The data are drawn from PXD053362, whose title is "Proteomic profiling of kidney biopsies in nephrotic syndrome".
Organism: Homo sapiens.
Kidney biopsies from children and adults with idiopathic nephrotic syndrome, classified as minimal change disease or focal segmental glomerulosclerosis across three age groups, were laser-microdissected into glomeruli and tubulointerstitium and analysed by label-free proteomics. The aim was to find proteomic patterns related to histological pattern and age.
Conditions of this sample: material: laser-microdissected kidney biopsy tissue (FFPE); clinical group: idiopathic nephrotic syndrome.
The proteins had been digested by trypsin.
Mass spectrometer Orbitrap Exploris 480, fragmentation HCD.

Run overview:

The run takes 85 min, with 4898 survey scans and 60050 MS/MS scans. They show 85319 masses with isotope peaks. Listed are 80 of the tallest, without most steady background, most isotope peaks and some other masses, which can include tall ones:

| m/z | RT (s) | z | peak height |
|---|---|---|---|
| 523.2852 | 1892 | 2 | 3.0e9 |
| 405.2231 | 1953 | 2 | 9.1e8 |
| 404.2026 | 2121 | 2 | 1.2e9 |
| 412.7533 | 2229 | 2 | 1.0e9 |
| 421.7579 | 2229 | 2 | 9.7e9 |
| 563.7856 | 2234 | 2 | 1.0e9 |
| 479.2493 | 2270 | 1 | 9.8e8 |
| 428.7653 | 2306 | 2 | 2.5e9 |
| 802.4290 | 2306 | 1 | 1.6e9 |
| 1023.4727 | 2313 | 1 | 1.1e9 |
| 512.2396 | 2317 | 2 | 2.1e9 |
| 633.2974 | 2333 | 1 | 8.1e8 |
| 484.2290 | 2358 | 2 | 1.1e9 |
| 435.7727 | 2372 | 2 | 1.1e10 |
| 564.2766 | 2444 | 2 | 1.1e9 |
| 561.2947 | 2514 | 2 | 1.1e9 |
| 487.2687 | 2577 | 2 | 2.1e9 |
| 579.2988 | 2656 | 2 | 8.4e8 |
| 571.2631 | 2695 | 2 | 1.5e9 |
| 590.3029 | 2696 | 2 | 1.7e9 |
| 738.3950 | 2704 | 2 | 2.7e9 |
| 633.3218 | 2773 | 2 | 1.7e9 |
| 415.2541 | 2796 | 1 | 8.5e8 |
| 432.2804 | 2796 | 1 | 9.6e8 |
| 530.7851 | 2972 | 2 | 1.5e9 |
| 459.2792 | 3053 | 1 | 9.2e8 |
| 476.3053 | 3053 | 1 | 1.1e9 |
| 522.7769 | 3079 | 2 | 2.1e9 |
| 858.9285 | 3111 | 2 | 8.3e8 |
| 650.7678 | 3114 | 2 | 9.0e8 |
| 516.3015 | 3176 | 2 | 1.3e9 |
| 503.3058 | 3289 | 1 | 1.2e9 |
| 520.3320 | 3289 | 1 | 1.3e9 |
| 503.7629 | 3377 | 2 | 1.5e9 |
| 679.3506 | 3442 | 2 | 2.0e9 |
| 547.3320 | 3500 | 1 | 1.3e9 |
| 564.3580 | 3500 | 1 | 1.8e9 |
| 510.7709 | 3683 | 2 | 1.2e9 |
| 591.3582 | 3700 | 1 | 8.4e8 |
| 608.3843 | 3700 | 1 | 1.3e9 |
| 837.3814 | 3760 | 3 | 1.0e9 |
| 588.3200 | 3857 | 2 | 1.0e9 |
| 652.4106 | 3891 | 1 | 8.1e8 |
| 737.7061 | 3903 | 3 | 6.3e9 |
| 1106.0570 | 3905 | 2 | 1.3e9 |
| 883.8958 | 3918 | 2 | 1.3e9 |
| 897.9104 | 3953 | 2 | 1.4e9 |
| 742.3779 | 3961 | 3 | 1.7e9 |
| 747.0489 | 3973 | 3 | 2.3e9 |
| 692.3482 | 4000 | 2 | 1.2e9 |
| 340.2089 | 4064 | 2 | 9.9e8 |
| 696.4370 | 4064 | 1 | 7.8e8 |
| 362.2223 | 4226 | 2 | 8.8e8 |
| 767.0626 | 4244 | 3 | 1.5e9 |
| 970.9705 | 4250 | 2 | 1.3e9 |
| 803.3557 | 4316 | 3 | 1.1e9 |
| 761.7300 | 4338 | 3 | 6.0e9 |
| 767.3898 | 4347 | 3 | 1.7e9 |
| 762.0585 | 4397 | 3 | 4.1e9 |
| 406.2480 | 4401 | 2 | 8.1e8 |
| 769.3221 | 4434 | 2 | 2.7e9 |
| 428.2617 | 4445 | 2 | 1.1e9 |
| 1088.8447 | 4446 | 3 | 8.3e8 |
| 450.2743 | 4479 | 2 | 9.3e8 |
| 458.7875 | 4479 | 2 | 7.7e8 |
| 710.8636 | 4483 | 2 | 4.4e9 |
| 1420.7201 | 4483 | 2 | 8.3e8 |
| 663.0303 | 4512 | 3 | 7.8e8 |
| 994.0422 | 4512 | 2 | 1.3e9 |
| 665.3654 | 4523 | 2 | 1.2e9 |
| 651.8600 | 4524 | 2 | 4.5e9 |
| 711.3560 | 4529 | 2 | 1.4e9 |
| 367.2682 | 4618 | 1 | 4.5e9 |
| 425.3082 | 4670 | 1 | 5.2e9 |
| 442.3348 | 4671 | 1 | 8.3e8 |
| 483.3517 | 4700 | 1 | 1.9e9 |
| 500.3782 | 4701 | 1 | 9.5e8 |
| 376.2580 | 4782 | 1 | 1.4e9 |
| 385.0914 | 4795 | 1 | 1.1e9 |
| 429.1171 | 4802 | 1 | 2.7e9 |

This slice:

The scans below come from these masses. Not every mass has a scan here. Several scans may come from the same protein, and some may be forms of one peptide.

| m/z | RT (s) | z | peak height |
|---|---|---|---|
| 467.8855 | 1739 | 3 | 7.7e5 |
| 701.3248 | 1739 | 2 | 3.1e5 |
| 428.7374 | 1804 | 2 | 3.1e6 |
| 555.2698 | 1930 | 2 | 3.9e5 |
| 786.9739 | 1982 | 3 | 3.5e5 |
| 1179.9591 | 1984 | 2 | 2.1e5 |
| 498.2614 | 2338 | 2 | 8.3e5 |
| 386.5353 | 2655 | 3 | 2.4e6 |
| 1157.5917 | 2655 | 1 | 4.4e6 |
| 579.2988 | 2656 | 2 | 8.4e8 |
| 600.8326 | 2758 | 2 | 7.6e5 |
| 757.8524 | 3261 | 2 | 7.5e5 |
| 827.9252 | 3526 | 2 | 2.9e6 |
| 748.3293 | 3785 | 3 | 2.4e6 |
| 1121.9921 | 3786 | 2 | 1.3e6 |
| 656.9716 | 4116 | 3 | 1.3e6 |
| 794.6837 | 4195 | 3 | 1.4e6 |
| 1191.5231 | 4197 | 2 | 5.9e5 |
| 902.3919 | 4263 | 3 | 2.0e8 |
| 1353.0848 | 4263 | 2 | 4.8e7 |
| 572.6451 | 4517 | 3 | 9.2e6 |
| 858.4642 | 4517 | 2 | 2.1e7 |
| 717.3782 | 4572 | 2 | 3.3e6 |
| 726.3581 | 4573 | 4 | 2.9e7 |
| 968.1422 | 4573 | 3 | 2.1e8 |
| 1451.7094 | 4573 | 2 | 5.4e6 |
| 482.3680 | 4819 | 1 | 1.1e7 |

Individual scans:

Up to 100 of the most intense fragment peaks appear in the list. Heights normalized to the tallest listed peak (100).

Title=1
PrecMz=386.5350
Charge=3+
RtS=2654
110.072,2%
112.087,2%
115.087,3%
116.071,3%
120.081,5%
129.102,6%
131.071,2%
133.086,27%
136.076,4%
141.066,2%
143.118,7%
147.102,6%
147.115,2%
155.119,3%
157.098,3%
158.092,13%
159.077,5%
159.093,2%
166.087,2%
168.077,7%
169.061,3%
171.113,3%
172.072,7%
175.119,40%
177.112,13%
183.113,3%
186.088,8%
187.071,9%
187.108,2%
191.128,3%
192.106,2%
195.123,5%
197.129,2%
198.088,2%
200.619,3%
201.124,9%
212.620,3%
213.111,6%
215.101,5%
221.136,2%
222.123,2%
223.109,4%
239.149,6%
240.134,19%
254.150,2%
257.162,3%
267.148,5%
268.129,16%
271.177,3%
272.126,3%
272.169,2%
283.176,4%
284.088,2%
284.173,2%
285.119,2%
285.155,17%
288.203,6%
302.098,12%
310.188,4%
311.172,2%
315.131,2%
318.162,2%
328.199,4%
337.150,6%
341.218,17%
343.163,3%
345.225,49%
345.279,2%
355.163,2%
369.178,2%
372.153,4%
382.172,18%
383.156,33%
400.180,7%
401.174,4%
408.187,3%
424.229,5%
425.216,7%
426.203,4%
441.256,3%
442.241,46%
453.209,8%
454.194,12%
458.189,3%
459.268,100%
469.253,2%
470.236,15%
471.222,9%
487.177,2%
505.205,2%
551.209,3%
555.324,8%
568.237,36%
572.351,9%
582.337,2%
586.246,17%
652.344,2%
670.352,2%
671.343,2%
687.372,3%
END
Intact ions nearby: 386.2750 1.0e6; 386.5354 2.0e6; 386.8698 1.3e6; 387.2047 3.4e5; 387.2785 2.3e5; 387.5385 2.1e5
Candidate: QGVDADINGLR, probability 0.99
Protein: Keratin, type I cytoskeletal 9 (KRT9, P35527) (or a close relative), a common contaminant
Identified fragments: R-NH3 immonium 112.087, int GV-CO 129.102, int GL-CO 143.118, int GV 157.098, a2 158.092, int DA-CO 159.077, b2-H2O 168.077, b2-NH3 169.061, int GL 171.113, int NG 172.072, y1 175.119, b2 186.088, int DA 187.071, int VD-CO 187.108, int VD 215.101, a3 257.162, b3-H2O 267.148, b3-NH3 268.129, y2-NH3 271.177, int GVD 272.126, b3 285.155, y2 288.203, int DAD 302.098, y3-NH3 328.199, int DIN 343.163, y3 345.225, b4-H2O 382.172, b4-NH3 383.156, b4 400.180, y4-H2O 441.256, y4-NH3 442.241, b5-H2O 453.209, b5-NH3 454.194, y4 459.268, b5 471.222, y5-NH3 555.324, b6-H2O 568.237, y5 572.351, b6 586.246, y6-NH3 670.352, y6 687.372

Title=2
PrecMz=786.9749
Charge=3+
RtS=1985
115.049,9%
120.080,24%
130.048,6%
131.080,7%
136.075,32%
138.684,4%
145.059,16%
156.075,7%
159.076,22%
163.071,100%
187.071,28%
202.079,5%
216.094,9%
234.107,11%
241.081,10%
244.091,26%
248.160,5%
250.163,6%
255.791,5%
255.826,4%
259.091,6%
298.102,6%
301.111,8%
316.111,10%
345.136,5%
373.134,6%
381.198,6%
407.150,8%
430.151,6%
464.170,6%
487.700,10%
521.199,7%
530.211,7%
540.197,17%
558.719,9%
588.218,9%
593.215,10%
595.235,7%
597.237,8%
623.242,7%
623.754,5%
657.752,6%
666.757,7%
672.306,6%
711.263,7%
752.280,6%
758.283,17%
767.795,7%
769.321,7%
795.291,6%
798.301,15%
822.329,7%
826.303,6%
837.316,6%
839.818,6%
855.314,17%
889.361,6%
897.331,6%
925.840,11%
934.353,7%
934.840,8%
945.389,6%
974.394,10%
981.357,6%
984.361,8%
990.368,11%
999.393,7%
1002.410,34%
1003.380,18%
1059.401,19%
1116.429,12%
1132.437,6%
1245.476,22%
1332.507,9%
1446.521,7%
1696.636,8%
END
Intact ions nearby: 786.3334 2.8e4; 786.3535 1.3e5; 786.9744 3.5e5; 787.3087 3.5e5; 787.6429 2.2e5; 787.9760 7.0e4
Candidate: GGSGGSHGGGSGFGGESGGSYGGGEEASG, probability 0.90
Protein: Keratin, type I cytoskeletal 9 (KRT9, P35527) (or a close relative), a common contaminant
Identified fragments: b2 115.049, F immonium 120.080, int AS-CO 131.080, Y immonium 136.075, y2-H2O 145.059, int AS 159.076, y2 163.071, int GE 187.071, b3 202.079, y3-H2O 216.094, y3 234.107, int EE-H2O 241.081, int GGE 244.091, int EE 259.091, int GEE-H2O 298.102, int GGGE 301.111, int GEE 316.111, y4-H2O 345.136, int GGEE 373.134, b14-H2O(2+) 521.199, b14(2+) 530.211, b15(2+) 558.719, y7-H2O 588.218, b8 597.237, b16(2+) 623.242, b17-H2O(2+) 657.752, b17(2+) 666.757, b10 711.263, b20-H2O(2+) 758.283, b11 798.301, y9 826.303, b12-H2O 837.316, b21-H2O(2+) 839.818, b12 855.314, b24(2+) 934.353, a13 974.394, b13 1002.410, b14 1059.401, b15 1116.429, b16 1245.476, b17 1332.507, b19 1446.521, b21 1696.636

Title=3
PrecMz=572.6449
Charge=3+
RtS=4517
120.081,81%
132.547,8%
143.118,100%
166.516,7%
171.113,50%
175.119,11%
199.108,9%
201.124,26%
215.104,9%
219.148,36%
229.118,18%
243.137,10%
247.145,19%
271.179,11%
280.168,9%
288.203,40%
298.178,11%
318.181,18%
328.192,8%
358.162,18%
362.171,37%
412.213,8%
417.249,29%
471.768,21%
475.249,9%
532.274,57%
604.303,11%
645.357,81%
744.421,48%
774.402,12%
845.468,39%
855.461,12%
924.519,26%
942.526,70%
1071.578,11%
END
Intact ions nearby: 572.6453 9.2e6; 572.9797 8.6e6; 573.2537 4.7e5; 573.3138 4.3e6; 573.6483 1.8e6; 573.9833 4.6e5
Candidate: AVFVDLEPTVIDEIR, probability 0.99
Protein: Tubulin alpha-4A chain (TUBA4A, P68366)
Identified fragments: F immonium 120.081, a2 143.118, b2 171.113, y1 175.119, int PT 199.108, int TV 201.124, int VD 215.104, int VF-CO 219.148, int DL 229.118, int VF 247.145, y2-NH3 271.179, y2 288.203, int PTV 298.178, b3 318.181, int DLE 358.162, int FVD 362.171, b4 417.249, y8(2+) 471.768, b5 532.274, b6 645.357, y6 744.421, b7 774.402, y7 845.468, y8-H2O 924.519, y8 942.526, b10 1071.578

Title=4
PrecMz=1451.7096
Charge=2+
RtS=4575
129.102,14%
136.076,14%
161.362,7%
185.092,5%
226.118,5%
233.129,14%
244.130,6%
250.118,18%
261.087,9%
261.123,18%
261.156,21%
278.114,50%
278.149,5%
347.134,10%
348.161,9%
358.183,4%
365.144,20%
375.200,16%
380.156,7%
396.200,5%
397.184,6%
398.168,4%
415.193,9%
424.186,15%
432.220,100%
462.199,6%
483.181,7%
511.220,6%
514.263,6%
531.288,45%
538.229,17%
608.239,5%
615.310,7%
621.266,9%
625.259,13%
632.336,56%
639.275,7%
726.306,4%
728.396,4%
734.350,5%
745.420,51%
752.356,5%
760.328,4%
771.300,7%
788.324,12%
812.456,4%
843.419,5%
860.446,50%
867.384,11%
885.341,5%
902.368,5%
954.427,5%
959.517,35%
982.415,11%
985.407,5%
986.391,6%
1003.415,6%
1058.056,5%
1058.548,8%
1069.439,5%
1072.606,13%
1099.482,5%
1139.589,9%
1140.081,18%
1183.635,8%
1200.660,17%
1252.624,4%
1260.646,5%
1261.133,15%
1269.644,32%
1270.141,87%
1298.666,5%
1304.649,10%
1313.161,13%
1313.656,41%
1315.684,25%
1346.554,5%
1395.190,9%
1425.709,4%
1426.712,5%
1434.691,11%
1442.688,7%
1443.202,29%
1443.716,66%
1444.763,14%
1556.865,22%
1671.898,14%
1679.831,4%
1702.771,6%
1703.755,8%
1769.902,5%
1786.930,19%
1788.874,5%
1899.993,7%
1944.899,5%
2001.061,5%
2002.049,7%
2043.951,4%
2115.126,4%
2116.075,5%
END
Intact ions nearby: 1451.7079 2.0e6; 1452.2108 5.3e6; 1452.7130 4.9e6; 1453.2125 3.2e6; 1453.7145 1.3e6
Candidate: NYSPYYNTIDDLKDQIVDLTVGNNK, probability 0.99
Protein: Keratin, type I cytoskeletal 9 (KRT9, P35527) (or a close relative), a common contaminant
Identified fragments: y1-H2O 129.102, Y immonium 136.076, int SP 185.092, int PY-CO 233.129, y2-NH3 244.130, a2 250.118, b2-NH3 261.087, int PY 261.123, y2 261.156, b2 278.114, b3-H2O 347.134, b3 365.144, y3 375.200, y4-NH3 415.193, int PYY 424.186, y4 432.220, b4 462.199, int YSPY 511.220, y5-NH3 514.263, y5 531.288, int PYYN 538.229, b5-NH3 608.239, y6-NH3 615.310, b5 625.259, y6 632.336, int PYYNT 639.275, y7-NH3 728.396, y7 745.420, a6 760.328, b6-NH3 771.300, b6 788.324, y8-NH3 843.419, y8 860.446, b7-NH3 885.341, b7 902.368, y9 959.517, b8-H2O 985.407, b8-NH3 986.391, b8 1003.415, y19(2+) 1058.056, y10 1072.606, b9-NH3 1099.482, y20(2+) 1139.589, y20(2+) iso1 1140.081, y11-NH3 1183.635, y11 1200.660, y22-H2O(2+) 1260.646, y22-NH3(2+) 1261.133, y22(2+) 1269.644, y22(2+) iso1 1270.141, y12-NH3 1298.666, y23-NH3(2+) 1304.649, y23(2+) 1313.161, y23(2+) iso1 1313.656, y12 1315.684, b11 1346.554, p-H2O(2+) 1442.688, p-NH3(2+) 1443.202, p-NH3(2+) iso1 1443.716, y14 1556.865, y15 1671.898, b14 1702.771, y16-NH3 1769.902, y16 1786.930, y17 1899.993, y18 2001.061, y18 iso1 2002.049

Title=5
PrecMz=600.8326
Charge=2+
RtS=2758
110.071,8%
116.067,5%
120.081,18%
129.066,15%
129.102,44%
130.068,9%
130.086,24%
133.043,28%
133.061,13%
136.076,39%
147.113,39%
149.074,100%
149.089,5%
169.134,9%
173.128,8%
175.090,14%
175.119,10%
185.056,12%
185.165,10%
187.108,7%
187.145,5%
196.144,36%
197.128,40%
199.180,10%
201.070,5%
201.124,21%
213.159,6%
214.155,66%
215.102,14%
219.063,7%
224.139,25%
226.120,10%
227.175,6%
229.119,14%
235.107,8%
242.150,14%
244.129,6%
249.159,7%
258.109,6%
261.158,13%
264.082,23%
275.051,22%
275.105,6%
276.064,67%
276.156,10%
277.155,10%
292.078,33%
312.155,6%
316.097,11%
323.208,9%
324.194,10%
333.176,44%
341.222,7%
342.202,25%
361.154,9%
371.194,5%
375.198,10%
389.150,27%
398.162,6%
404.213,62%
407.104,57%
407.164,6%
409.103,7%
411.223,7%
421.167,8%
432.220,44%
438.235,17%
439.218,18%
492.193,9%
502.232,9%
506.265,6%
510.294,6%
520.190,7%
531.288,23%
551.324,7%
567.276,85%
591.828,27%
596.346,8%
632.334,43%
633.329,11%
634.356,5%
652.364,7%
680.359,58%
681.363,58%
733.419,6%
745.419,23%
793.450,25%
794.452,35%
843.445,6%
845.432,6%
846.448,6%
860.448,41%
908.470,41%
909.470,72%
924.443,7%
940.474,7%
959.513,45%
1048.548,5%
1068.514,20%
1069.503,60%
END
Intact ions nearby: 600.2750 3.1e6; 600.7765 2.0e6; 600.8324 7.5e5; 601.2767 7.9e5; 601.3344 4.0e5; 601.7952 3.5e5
Against scan 4, this peptide measures about 1701.75 Da lighter. Shared peaks include scan 4's y2, y3, y4, y5, y6, y7, y8 and y9.
Candidate: QIVDLTVGNNK, probability 0.99
Protein: Keratin, type I cytoskeletal 9 (KRT9, P35527) (or a close relative), a common contaminant
Identified fragments: y1-H2O 129.102, y1-NH3 130.086, y1 147.113, a2 214.155, b2-H2O 224.139, b2 242.150, y2-NH3 244.129, y2 261.158, b3-H2O 323.208, b3-NH3 324.194, b3 341.222, y3 375.198, y4 432.220, b4-H2O 438.235, b4-NH3 439.218, y5 531.288, b5-H2O 551.324, p-H2O(2+) 591.828, y6 632.334, b6-H2O 652.364, y7 745.419, y8 860.448, y9 959.513

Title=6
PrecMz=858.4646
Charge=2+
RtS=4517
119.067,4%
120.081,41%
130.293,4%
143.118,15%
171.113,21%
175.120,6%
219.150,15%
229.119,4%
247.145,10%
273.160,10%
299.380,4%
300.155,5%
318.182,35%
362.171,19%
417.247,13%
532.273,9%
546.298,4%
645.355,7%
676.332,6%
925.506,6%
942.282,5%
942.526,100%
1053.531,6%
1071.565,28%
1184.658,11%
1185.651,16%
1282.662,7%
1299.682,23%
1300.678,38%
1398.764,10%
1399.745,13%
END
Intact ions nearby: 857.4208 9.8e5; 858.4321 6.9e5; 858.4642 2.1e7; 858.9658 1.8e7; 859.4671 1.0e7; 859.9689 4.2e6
Same neutral mass as scan 3, in a different charge state and at about the same time. The peaks in common include that scan's b2, b3, b4, b5, b6, b10, y1 and y8.
Candidate: AVFVDLEPTVIDEIR, probability 0.99
Protein: Tubulin alpha-4A chain (TUBA4A, P68366)
Identified fragments: F immonium 120.081, a2 143.118, b2 171.113, y1 175.120, int VF-CO 219.150, int DL 229.119, int VF 247.145, b3 318.182, int FVD 362.171, b4 417.247, b5 532.273, b6 645.355, y8-NH3 925.506, y8 942.526, b10 1071.565, b11 1184.658, y11-NH3 1282.662, b12 1299.682, y12 1398.764

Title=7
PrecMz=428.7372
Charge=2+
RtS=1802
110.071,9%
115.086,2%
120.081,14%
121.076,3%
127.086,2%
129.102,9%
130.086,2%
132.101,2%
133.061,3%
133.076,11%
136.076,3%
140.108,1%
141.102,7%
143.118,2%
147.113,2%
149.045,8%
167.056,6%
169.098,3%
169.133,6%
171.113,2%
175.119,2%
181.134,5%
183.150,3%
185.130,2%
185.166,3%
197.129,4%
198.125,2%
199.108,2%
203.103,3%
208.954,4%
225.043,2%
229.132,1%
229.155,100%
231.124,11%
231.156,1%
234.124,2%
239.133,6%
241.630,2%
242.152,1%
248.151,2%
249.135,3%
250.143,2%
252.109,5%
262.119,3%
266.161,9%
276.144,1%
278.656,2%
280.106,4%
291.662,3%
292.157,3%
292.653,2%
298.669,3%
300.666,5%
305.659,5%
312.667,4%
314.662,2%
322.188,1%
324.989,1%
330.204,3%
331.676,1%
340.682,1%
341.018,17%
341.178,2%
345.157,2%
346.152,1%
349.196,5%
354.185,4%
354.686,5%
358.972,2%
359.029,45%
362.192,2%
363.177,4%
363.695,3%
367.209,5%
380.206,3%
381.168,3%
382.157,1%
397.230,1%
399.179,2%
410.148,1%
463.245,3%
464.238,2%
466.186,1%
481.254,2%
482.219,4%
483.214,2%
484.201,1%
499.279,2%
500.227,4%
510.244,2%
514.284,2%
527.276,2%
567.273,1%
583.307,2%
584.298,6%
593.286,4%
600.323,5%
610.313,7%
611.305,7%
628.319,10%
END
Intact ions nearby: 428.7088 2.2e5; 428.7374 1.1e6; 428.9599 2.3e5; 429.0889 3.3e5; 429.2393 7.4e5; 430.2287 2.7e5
Candidate: KHNFTPL, probability 0.90
Protein: 3-ketoacyl-CoA thiolase, mitochondrial (ACAA2, P42765)
Identified fragments: H immonium 110.071, F immonium 120.081, y1 132.101, y2 229.155, b2-H2O 248.151, b2-NH3 249.135, b2 266.161, b5-H2O(2+) 305.659, b5(2+) 314.662, y3 330.204, b6-H2O(2+) 354.185, b3-H2O 362.192, b3-NH3 363.177, b3 380.206, int HNF 399.179, a4 499.279, int HNFT 500.227, b4-NH3 510.244, b4 527.276, a5 600.323, b5-H2O 610.313, b5-NH3 611.305, b5 628.319

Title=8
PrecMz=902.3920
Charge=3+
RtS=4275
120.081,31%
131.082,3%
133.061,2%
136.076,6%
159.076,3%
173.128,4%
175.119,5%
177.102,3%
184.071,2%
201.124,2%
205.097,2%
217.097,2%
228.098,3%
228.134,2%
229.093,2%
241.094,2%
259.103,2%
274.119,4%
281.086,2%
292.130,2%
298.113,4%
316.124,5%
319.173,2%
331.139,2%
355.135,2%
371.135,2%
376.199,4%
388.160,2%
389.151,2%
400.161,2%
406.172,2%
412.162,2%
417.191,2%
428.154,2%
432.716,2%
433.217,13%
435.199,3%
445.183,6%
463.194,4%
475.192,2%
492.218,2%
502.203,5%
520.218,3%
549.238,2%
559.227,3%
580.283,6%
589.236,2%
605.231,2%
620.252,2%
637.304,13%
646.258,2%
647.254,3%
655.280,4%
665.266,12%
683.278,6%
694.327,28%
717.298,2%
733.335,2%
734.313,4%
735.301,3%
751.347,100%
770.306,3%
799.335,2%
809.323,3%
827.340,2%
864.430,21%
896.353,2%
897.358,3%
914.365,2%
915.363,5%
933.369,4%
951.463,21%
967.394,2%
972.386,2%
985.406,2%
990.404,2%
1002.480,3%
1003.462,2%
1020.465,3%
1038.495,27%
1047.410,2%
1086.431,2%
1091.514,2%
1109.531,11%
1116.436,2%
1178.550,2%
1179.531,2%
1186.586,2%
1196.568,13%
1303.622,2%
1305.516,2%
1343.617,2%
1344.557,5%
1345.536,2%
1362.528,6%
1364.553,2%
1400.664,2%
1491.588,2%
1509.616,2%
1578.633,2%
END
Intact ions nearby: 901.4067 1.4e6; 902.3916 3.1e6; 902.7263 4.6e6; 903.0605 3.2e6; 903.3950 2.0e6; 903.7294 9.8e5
Candidate: GGGGSFGYSYGGGSGGGFSASSLGGGFGGGSR, probability 0.99
Protein: Keratin, type I cytoskeletal 9 (KRT9, P35527) (or a close relative), a common contaminant
Identified fragments: F immonium 120.081, int SA-CO 131.082, Y immonium 136.076, int SA 159.076, int SL-CO 173.128, y1 175.119, int FG-CO 177.102, int SL 201.124, int FG 205.097, int LGG 228.134, b4 229.093, int GGGS 259.103, int GSF-H2O 274.119, int GSF 292.130, b5-H2O 298.113, b5 316.124, y3 319.173, y4 376.199, y10(2+) 432.716, y5 433.217, a6 435.199, b6-H2O 445.183, b6 463.194, a7 492.218, b7-H2O 502.203, b7 520.218, y6 580.283, y7 637.304, a8 655.280, b8-H2O 665.266, b8 683.278, y8 694.327, y9-H2O 733.335, y9-NH3 734.313, y9 751.347, b9 770.306, y10 864.430, b10-H2O 915.363, b10 933.369, y11 951.463, b11-H2O 972.386, b11 990.404, y12 1038.495, b12 1047.410, b13-H2O 1086.431, y13-H2O 1091.514, y13 1109.531, y14-H2O 1178.550, y14-NH3 1179.531, y14 1196.568, b16 1305.516, y15 1343.617, b17 1362.528, y16 1400.664, b18-H2O 1491.588, b18 1509.616, b19-H2O 1578.633

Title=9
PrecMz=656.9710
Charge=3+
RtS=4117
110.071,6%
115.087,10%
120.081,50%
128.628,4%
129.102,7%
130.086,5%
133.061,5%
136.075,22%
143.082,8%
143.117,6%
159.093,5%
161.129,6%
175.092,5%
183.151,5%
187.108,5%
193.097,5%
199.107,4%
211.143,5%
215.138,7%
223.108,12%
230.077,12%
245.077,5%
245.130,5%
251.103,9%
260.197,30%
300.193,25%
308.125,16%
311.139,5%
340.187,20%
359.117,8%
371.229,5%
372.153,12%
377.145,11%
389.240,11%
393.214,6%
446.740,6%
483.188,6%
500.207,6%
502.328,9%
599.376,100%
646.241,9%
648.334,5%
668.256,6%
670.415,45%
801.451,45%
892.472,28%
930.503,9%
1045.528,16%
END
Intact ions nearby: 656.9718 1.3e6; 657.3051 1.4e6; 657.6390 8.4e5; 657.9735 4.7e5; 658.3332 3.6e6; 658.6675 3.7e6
Candidate: unassigned

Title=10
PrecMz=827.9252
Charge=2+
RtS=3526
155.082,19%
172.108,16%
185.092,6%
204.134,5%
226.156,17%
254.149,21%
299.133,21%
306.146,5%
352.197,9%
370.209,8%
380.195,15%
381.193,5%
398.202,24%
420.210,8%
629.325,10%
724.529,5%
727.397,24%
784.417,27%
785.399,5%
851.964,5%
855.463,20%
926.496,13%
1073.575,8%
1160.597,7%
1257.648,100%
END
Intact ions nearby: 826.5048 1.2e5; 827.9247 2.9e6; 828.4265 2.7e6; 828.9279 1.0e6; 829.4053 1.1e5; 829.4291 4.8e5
Candidate: GSPGVPSFAAGPPISEGK, probability 0.99
Protein: Corneodesmosin (CDSN, Q15517), a common contaminant
Identified fragments: int PG 155.082, int SP 185.092, y2 204.134, int PGV 254.149, b4 299.133, int SFA 306.146, a5 370.209, b5-H2O 380.195, b5 398.202, y4 420.210, y13(2+) 629.325, y7 727.397, y8 784.417, y9 855.463, y10 926.496, y11 1073.575, y12 1160.597, y13 1257.648

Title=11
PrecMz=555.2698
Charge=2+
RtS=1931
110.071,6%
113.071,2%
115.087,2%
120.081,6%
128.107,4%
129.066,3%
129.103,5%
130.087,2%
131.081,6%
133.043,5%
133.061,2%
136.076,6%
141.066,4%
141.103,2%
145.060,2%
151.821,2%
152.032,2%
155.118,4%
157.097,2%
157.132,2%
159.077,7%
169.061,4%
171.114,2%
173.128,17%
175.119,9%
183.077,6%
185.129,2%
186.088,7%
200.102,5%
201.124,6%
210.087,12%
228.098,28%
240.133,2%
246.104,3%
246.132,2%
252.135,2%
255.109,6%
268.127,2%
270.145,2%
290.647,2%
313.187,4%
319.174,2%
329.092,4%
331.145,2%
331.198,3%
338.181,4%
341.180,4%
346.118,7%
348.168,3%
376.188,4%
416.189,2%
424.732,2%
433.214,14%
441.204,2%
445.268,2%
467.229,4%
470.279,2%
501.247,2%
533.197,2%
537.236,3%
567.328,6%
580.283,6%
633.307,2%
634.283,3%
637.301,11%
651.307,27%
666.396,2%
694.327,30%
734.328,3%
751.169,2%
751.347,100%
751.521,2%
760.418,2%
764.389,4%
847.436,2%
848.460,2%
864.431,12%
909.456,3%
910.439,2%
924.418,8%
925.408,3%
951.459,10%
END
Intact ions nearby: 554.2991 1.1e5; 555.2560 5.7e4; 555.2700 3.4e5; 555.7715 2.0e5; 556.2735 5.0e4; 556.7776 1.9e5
Relative to scan 8, this peptide measures about 1595.63 Da lighter. Shared peaks include scan 8's y3, y5, y6, y7, y8, y9, y10 and y11.
Candidate: ASSLGGGFGGGSR, probability 0.99
Protein: Keratin, type I cytoskeletal 9 (KRT9, P35527) (or a close relative), a common contaminant
Identified fragments: F immonium 120.081, a2 131.081, b2-H2O 141.066, int GS 145.060, b2 159.077, int LG 171.114, int SL-CO 173.128, y1 175.119, int SL 201.124, b3-H2O 228.098, b3 246.104, y6(2+) 290.647, y3 319.174, b4-H2O 341.180, y4 376.188, y5-NH3 416.189, y5 433.214, y11-H2O(2+) 467.229, y6 580.283, y7 637.301, y8 694.327, y9-NH3 734.328, y9 751.347, y10 864.431, y11 951.459

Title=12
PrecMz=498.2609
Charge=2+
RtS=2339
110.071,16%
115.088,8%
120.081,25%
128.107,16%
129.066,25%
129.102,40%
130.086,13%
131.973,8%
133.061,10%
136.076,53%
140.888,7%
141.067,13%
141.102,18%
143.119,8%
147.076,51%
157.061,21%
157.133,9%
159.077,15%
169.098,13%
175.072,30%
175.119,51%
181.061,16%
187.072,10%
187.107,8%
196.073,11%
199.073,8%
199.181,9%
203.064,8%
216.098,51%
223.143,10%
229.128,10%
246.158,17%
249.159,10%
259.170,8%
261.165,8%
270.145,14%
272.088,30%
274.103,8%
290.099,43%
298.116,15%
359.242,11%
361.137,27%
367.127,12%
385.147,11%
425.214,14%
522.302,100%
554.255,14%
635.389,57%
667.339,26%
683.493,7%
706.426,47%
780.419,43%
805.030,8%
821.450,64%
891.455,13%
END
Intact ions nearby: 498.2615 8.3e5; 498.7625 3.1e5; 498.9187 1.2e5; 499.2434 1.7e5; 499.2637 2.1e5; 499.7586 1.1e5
Candidate: SSDAIYLAR, probability 0.99
Protein: 3-ketoacyl-CoA thiolase, mitochondrial (ACAA2, P42765)
Identified fragments: Y immonium 136.076, a2 147.076, b2-H2O 157.061, int DA-CO 159.077, b2 175.072, y1 175.119, int DA 187.072, y2-NH3 229.128, y2 246.158, b3-H2O 272.088, int SDA 274.103, b3 290.099, y3 359.242, b4 361.137, y4 522.302, y5 635.389, y6 706.426, y7 821.450, y8-NH3 891.455

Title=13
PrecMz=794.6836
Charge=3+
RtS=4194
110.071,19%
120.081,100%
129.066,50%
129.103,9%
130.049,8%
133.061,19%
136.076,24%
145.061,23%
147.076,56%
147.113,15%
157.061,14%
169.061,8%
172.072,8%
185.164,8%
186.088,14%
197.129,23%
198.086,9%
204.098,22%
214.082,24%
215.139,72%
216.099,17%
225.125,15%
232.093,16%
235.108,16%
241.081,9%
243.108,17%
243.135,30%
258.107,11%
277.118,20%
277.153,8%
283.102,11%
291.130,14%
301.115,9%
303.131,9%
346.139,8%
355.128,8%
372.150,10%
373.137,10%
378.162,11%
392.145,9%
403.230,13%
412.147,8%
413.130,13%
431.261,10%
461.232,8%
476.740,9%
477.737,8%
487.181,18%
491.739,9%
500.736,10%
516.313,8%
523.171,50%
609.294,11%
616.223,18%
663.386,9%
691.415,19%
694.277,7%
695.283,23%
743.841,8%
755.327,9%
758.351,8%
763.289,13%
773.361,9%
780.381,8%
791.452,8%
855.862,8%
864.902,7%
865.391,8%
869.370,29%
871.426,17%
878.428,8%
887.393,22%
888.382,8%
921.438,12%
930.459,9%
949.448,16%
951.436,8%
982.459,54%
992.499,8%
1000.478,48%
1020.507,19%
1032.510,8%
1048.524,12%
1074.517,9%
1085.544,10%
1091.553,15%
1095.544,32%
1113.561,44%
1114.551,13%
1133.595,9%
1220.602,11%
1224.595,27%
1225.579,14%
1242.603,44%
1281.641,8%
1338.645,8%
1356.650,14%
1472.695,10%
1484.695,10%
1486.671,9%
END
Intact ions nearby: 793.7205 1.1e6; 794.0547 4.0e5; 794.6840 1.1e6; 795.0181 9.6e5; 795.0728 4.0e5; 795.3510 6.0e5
Candidate: EIETYHNLLEGGQEDFESSGAG, probability 0.99
Protein: Keratin, type I cytoskeletal 9 (KRT9, P35527) (or a close relative), a common contaminant
Identified fragments: H immonium 110.071, F immonium 120.081, y2-H2O 129.066, Y immonium 136.076, int SG 145.061, y2 147.076, y3-H2O 186.088, int SGA-H2O 198.086, y3 204.098, int SSG-H2O 214.082, a2 215.139, int SGA 216.099, b2-H2O 225.125, int SSG 232.093, int GGQ 243.108, b2 243.135, int QE 258.107, int FE 277.118, y4 291.130, int SSGA 303.131, int QED-H2O 355.128, int EGGQ 372.150, int QED 373.137, y5 378.162, int EDF 392.145, b8-H2O(2+) 491.739, b8(2+) 500.736, b6-H2O 755.327, b6 773.361, b15(2+) 864.902, b7-H2O 869.370, b7 887.393, b8-H2O 982.459, b8 1000.478, b9-H2O 1095.544, b9 1113.561, b10-H2O 1224.595, b10-NH3 1225.579, b10 1242.603, b12-H2O 1338.645, b12 1356.650, b13 1484.695

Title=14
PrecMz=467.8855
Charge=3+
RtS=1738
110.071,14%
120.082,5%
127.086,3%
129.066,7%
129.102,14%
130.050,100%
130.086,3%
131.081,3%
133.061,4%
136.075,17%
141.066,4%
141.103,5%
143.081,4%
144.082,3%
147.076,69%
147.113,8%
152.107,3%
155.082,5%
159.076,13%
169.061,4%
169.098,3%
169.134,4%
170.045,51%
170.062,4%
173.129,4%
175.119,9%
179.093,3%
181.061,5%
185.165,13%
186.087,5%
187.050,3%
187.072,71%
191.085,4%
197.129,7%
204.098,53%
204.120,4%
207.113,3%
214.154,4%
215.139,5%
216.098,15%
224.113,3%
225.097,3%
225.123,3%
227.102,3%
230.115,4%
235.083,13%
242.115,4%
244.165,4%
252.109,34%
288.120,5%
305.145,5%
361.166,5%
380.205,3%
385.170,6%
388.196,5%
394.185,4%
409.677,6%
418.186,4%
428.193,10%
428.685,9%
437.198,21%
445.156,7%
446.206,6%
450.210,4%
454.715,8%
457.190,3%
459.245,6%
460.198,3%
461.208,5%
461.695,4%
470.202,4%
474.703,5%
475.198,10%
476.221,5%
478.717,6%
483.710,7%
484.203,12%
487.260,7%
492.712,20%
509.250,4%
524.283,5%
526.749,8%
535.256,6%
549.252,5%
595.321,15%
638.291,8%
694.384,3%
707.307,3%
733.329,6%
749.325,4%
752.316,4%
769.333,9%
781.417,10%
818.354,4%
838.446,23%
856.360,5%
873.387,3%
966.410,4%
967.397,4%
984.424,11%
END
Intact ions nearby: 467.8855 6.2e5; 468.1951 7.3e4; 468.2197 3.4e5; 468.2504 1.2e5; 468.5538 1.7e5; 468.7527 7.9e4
Candidate: NHKEEMSQLTGQ, probability 0.99
Protein: Keratin, type I cytoskeletal 9 (KRT9, P35527) (or a close relative), a common contaminant
Identified fragments: H immonium 110.071, y1-H2O 129.066, y1-NH3 130.050, int TG-CO 131.081, int TG-H2O 141.066, y1 147.076, int TG 159.076, y2-H2O 186.087, y2-NH3 187.072, int LT-H2O 197.129, y2 204.098, int LT 215.139, int SQ 216.098, a2 224.113, b2-NH3 235.083, b2 252.109, y3-NH3 288.120, y3 305.145, b3 380.205, b6(2+) 385.170, b7(2+) 428.685, b8-H2O(2+) 483.710, b8-NH3(2+) 484.203, b8(2+) 492.712, b4 509.250, b9(2+) 549.252, b5 638.291, b6-NH3 752.316, b6 769.333, b7 856.360, b8-H2O 966.410, b8-NH3 967.397, b8 984.424

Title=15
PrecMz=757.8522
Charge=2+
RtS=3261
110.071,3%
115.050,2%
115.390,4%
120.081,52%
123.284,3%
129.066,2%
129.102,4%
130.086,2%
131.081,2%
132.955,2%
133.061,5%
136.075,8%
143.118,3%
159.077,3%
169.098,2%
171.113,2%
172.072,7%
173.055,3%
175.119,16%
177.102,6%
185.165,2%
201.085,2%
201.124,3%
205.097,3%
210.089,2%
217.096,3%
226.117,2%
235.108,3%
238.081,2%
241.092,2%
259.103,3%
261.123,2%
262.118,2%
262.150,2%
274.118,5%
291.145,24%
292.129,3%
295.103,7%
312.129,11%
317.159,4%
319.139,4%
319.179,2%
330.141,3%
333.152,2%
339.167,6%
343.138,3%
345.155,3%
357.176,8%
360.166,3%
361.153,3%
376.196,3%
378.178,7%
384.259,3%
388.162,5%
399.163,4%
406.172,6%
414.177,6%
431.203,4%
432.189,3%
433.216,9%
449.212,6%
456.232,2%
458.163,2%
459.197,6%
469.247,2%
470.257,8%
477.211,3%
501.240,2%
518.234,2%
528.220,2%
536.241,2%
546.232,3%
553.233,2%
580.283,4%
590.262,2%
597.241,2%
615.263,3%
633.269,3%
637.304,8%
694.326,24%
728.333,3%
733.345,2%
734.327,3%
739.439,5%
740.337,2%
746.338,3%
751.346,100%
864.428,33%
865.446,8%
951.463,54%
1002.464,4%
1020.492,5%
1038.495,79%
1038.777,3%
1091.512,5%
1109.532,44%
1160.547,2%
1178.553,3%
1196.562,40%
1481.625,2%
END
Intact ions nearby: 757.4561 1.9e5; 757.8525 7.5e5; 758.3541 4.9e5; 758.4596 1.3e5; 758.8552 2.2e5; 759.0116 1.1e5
Relative to scan 11, this peptide measures about 405.16 Da heavier. The peaks in common include that scan's y4, y5, y6, y7, y8, y9, y10 and y11.
Candidate: GGGFSASSLGGGFGGGSR, probability 0.99
Protein: Keratin, type I cytoskeletal 9 (KRT9, P35527) (or a close relative), a common contaminant
Identified fragments: b2 115.050, F immonium 120.081, int SA-CO 131.081, int LG-CO 143.118, int SA 159.077, int LG 171.113, b3 172.072, y1 175.119, int GF-CO 177.102, int SL 201.124, int GF 205.097, int FS-H2O 217.096, int FS 235.108, int GGGS 259.103, int GGF 262.118, y2 262.150, int GFS-H2O 274.118, a4 291.145, int GFS 292.129, b4 319.139, y4 376.196, a5 378.178, b5-H2O 388.162, b5 406.172, y5 433.216, a6 449.212, b6-H2O 459.197, b6 477.211, b7-H2O 546.232, y6 580.283, y7 637.304, y8 694.326, y9-NH3 734.327, b9-H2O 746.338, y9 751.346, y10 864.428, y11 951.463, y12-H2O 1020.492, y12 1038.495, y13-H2O 1091.512, y13 1109.532, y14-H2O 1178.553, y14 1196.562

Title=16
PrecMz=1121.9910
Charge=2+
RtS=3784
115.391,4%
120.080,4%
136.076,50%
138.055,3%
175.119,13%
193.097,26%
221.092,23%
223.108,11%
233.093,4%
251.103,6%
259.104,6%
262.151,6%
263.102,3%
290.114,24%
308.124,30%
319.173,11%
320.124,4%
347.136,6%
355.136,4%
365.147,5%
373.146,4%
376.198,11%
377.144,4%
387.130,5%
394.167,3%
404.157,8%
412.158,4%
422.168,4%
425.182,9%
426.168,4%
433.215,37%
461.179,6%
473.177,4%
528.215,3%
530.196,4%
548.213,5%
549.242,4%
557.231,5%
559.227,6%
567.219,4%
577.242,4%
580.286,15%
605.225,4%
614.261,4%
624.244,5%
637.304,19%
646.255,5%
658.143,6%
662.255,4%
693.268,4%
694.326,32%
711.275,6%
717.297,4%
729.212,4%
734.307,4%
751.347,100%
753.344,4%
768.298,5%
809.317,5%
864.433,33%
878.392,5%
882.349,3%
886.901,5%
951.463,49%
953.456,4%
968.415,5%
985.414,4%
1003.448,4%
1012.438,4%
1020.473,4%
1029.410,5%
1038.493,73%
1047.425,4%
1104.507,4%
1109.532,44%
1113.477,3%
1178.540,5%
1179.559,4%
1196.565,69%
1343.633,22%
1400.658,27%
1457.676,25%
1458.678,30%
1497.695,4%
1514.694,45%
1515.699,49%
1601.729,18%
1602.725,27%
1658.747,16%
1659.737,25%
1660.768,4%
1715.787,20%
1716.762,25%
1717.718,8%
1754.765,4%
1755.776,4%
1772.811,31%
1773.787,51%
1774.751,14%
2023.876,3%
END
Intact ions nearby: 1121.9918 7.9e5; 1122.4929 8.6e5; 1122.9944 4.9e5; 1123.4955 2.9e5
Against scan 8, the neutral mass is about 462.19 Da lighter. The peaks in common include scan 8's y9, y10, y11, y12, y13, y14, y15 and y16. Moved by the same mass: scan 8's b8 to 221.092 (b2 here), b9 to 308.124 (b3 here), b18 to 1047.425 (b12 here).
Candidate: GYSYGGGSGGGFSASSLGGGFGGGSR, probability 0.99
Protein: Keratin, type I cytoskeletal 9 (KRT9, P35527) (or a close relative), a common contaminant
Identified fragments: F immonium 120.080, Y immonium 136.076, y1 175.119, a2 193.097, b2 221.092, int YS-CO 223.108, int YS-H2O 233.093, int YS 251.103, int GGGS 259.104, y2 262.151, b3-H2O 290.114, b3 308.124, y3 319.173, int SYGG 365.147, y4 376.198, y5 433.215, b6-H2O 567.219, y6 580.286, b7-H2O 624.244, y7 637.304, y8 694.326, b8-H2O 711.275, y9 751.347, b9-H2O 768.298, y10 864.433, y22-NH3(2+) 878.392, y22(2+) 886.901, y11 951.463, b12-H2O 1029.410, y12 1038.493, b12 1047.425, y13 1109.532, p-NH3(2+) 1113.477, y14 1196.565, y15 1343.633, y16 1400.658, y17 1457.676, y17 iso1 1458.678, y18 1514.694, y18 iso1 1515.699, y19 1601.729, y19 iso1 1602.725, y20 1658.747, y20 iso1 1659.737, y21 1715.787, y22-NH3 1755.776

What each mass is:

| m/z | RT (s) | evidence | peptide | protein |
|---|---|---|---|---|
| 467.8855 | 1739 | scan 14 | NHKEEMSQLTGQ | KRT9 (or a close relative), a contaminant |
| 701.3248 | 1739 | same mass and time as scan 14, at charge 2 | NHKEEMSQLTGQ | KRT9 (or a close relative), a contaminant |
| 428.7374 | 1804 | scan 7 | KHNFTPL | ACAA2 |
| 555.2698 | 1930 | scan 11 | ASSLGGGFGGGSR | KRT9 (or a close relative), a contaminant |
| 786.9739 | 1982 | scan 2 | GGSGGSHGGGSGFGGESGGSYGGGEEASG | KRT9 (or a close relative), a contaminant |
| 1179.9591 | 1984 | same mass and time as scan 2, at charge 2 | GGSGGSHGGGSGFGGESGGSYGGGEEASG | KRT9 (or a close relative), a contaminant |
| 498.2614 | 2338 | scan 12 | SSDAIYLAR | ACAA2 |
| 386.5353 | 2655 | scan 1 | QGVDADINGLR | KRT9 (or a close relative), a contaminant |
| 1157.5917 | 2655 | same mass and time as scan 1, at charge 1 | QGVDADINGLR | KRT9 (or a close relative), a contaminant |
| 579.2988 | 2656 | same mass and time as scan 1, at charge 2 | QGVDADINGLR | KRT9 (or a close relative), a contaminant |
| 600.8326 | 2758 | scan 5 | QIVDLTVGNNK | KRT9 (or a close relative), a contaminant |
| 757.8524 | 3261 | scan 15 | GGGFSASSLGGGFGGGSR | KRT9 (or a close relative), a contaminant |
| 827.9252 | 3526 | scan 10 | GSPGVPSFAAGPPISEGK | CDSN, a contaminant |
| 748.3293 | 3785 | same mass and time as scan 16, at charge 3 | GYSYGGGSGGGFSASSLGGGFGGGSR | KRT9 (or a close relative), a contaminant |
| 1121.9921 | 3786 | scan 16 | GYSYGGGSGGGFSASSLGGGFGGGSR | KRT9 (or a close relative), a contaminant |
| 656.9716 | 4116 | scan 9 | unlabelled | - |
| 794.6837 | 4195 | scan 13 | EIETYHNLLEGGQEDFESSGAG | KRT9 (or a close relative), a contaminant |
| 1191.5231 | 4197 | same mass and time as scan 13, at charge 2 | EIETYHNLLEGGQEDFESSGAG | KRT9 (or a close relative), a contaminant |
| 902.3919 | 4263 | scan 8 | GGGGSFGYSYGGGSGGGFSASSLGGGFGGGSR | KRT9 (or a close relative), a contaminant |
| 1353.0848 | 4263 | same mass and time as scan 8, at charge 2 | GGGGSFGYSYGGGSGGGFSASSLGGGFGGGSR | KRT9 (or a close relative), a contaminant |
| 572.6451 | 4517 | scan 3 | AVFVDLEPTVIDEIR | TUBA4A |
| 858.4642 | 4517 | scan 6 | AVFVDLEPTVIDEIR | TUBA4A |
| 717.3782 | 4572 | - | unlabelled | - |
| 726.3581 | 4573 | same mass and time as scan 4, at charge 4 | NYSPYYNTIDDLKDQIVDLTVGNNK | KRT9 (or a close relative), a contaminant |
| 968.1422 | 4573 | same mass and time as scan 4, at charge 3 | NYSPYYNTIDDLKDQIVDLTVGNNK | KRT9 (or a close relative), a contaminant |
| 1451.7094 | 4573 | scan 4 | NYSPYYNTIDDLKDQIVDLTVGNNK | KRT9 (or a close relative), a contaminant |
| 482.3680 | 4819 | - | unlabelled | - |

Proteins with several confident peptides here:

- Scans 1, 2, 4, 5, 8, 11, 13, 14, 15 and 16: 10 peptides of Keratin, type I cytoskeletal 9 (KRT9, P35527), a common contaminant. These scans cover residues 64-95, 200-224, 251-261, 291-302, 450-471 and 580-608 of its 623 residues.
- Scans 7 and 12: 2 peptides of 3-ketoacyl-CoA thiolase, mitochondrial (ACAA2, P42765). These scans cover residues 63-71 and 270-276 of its 397 residues.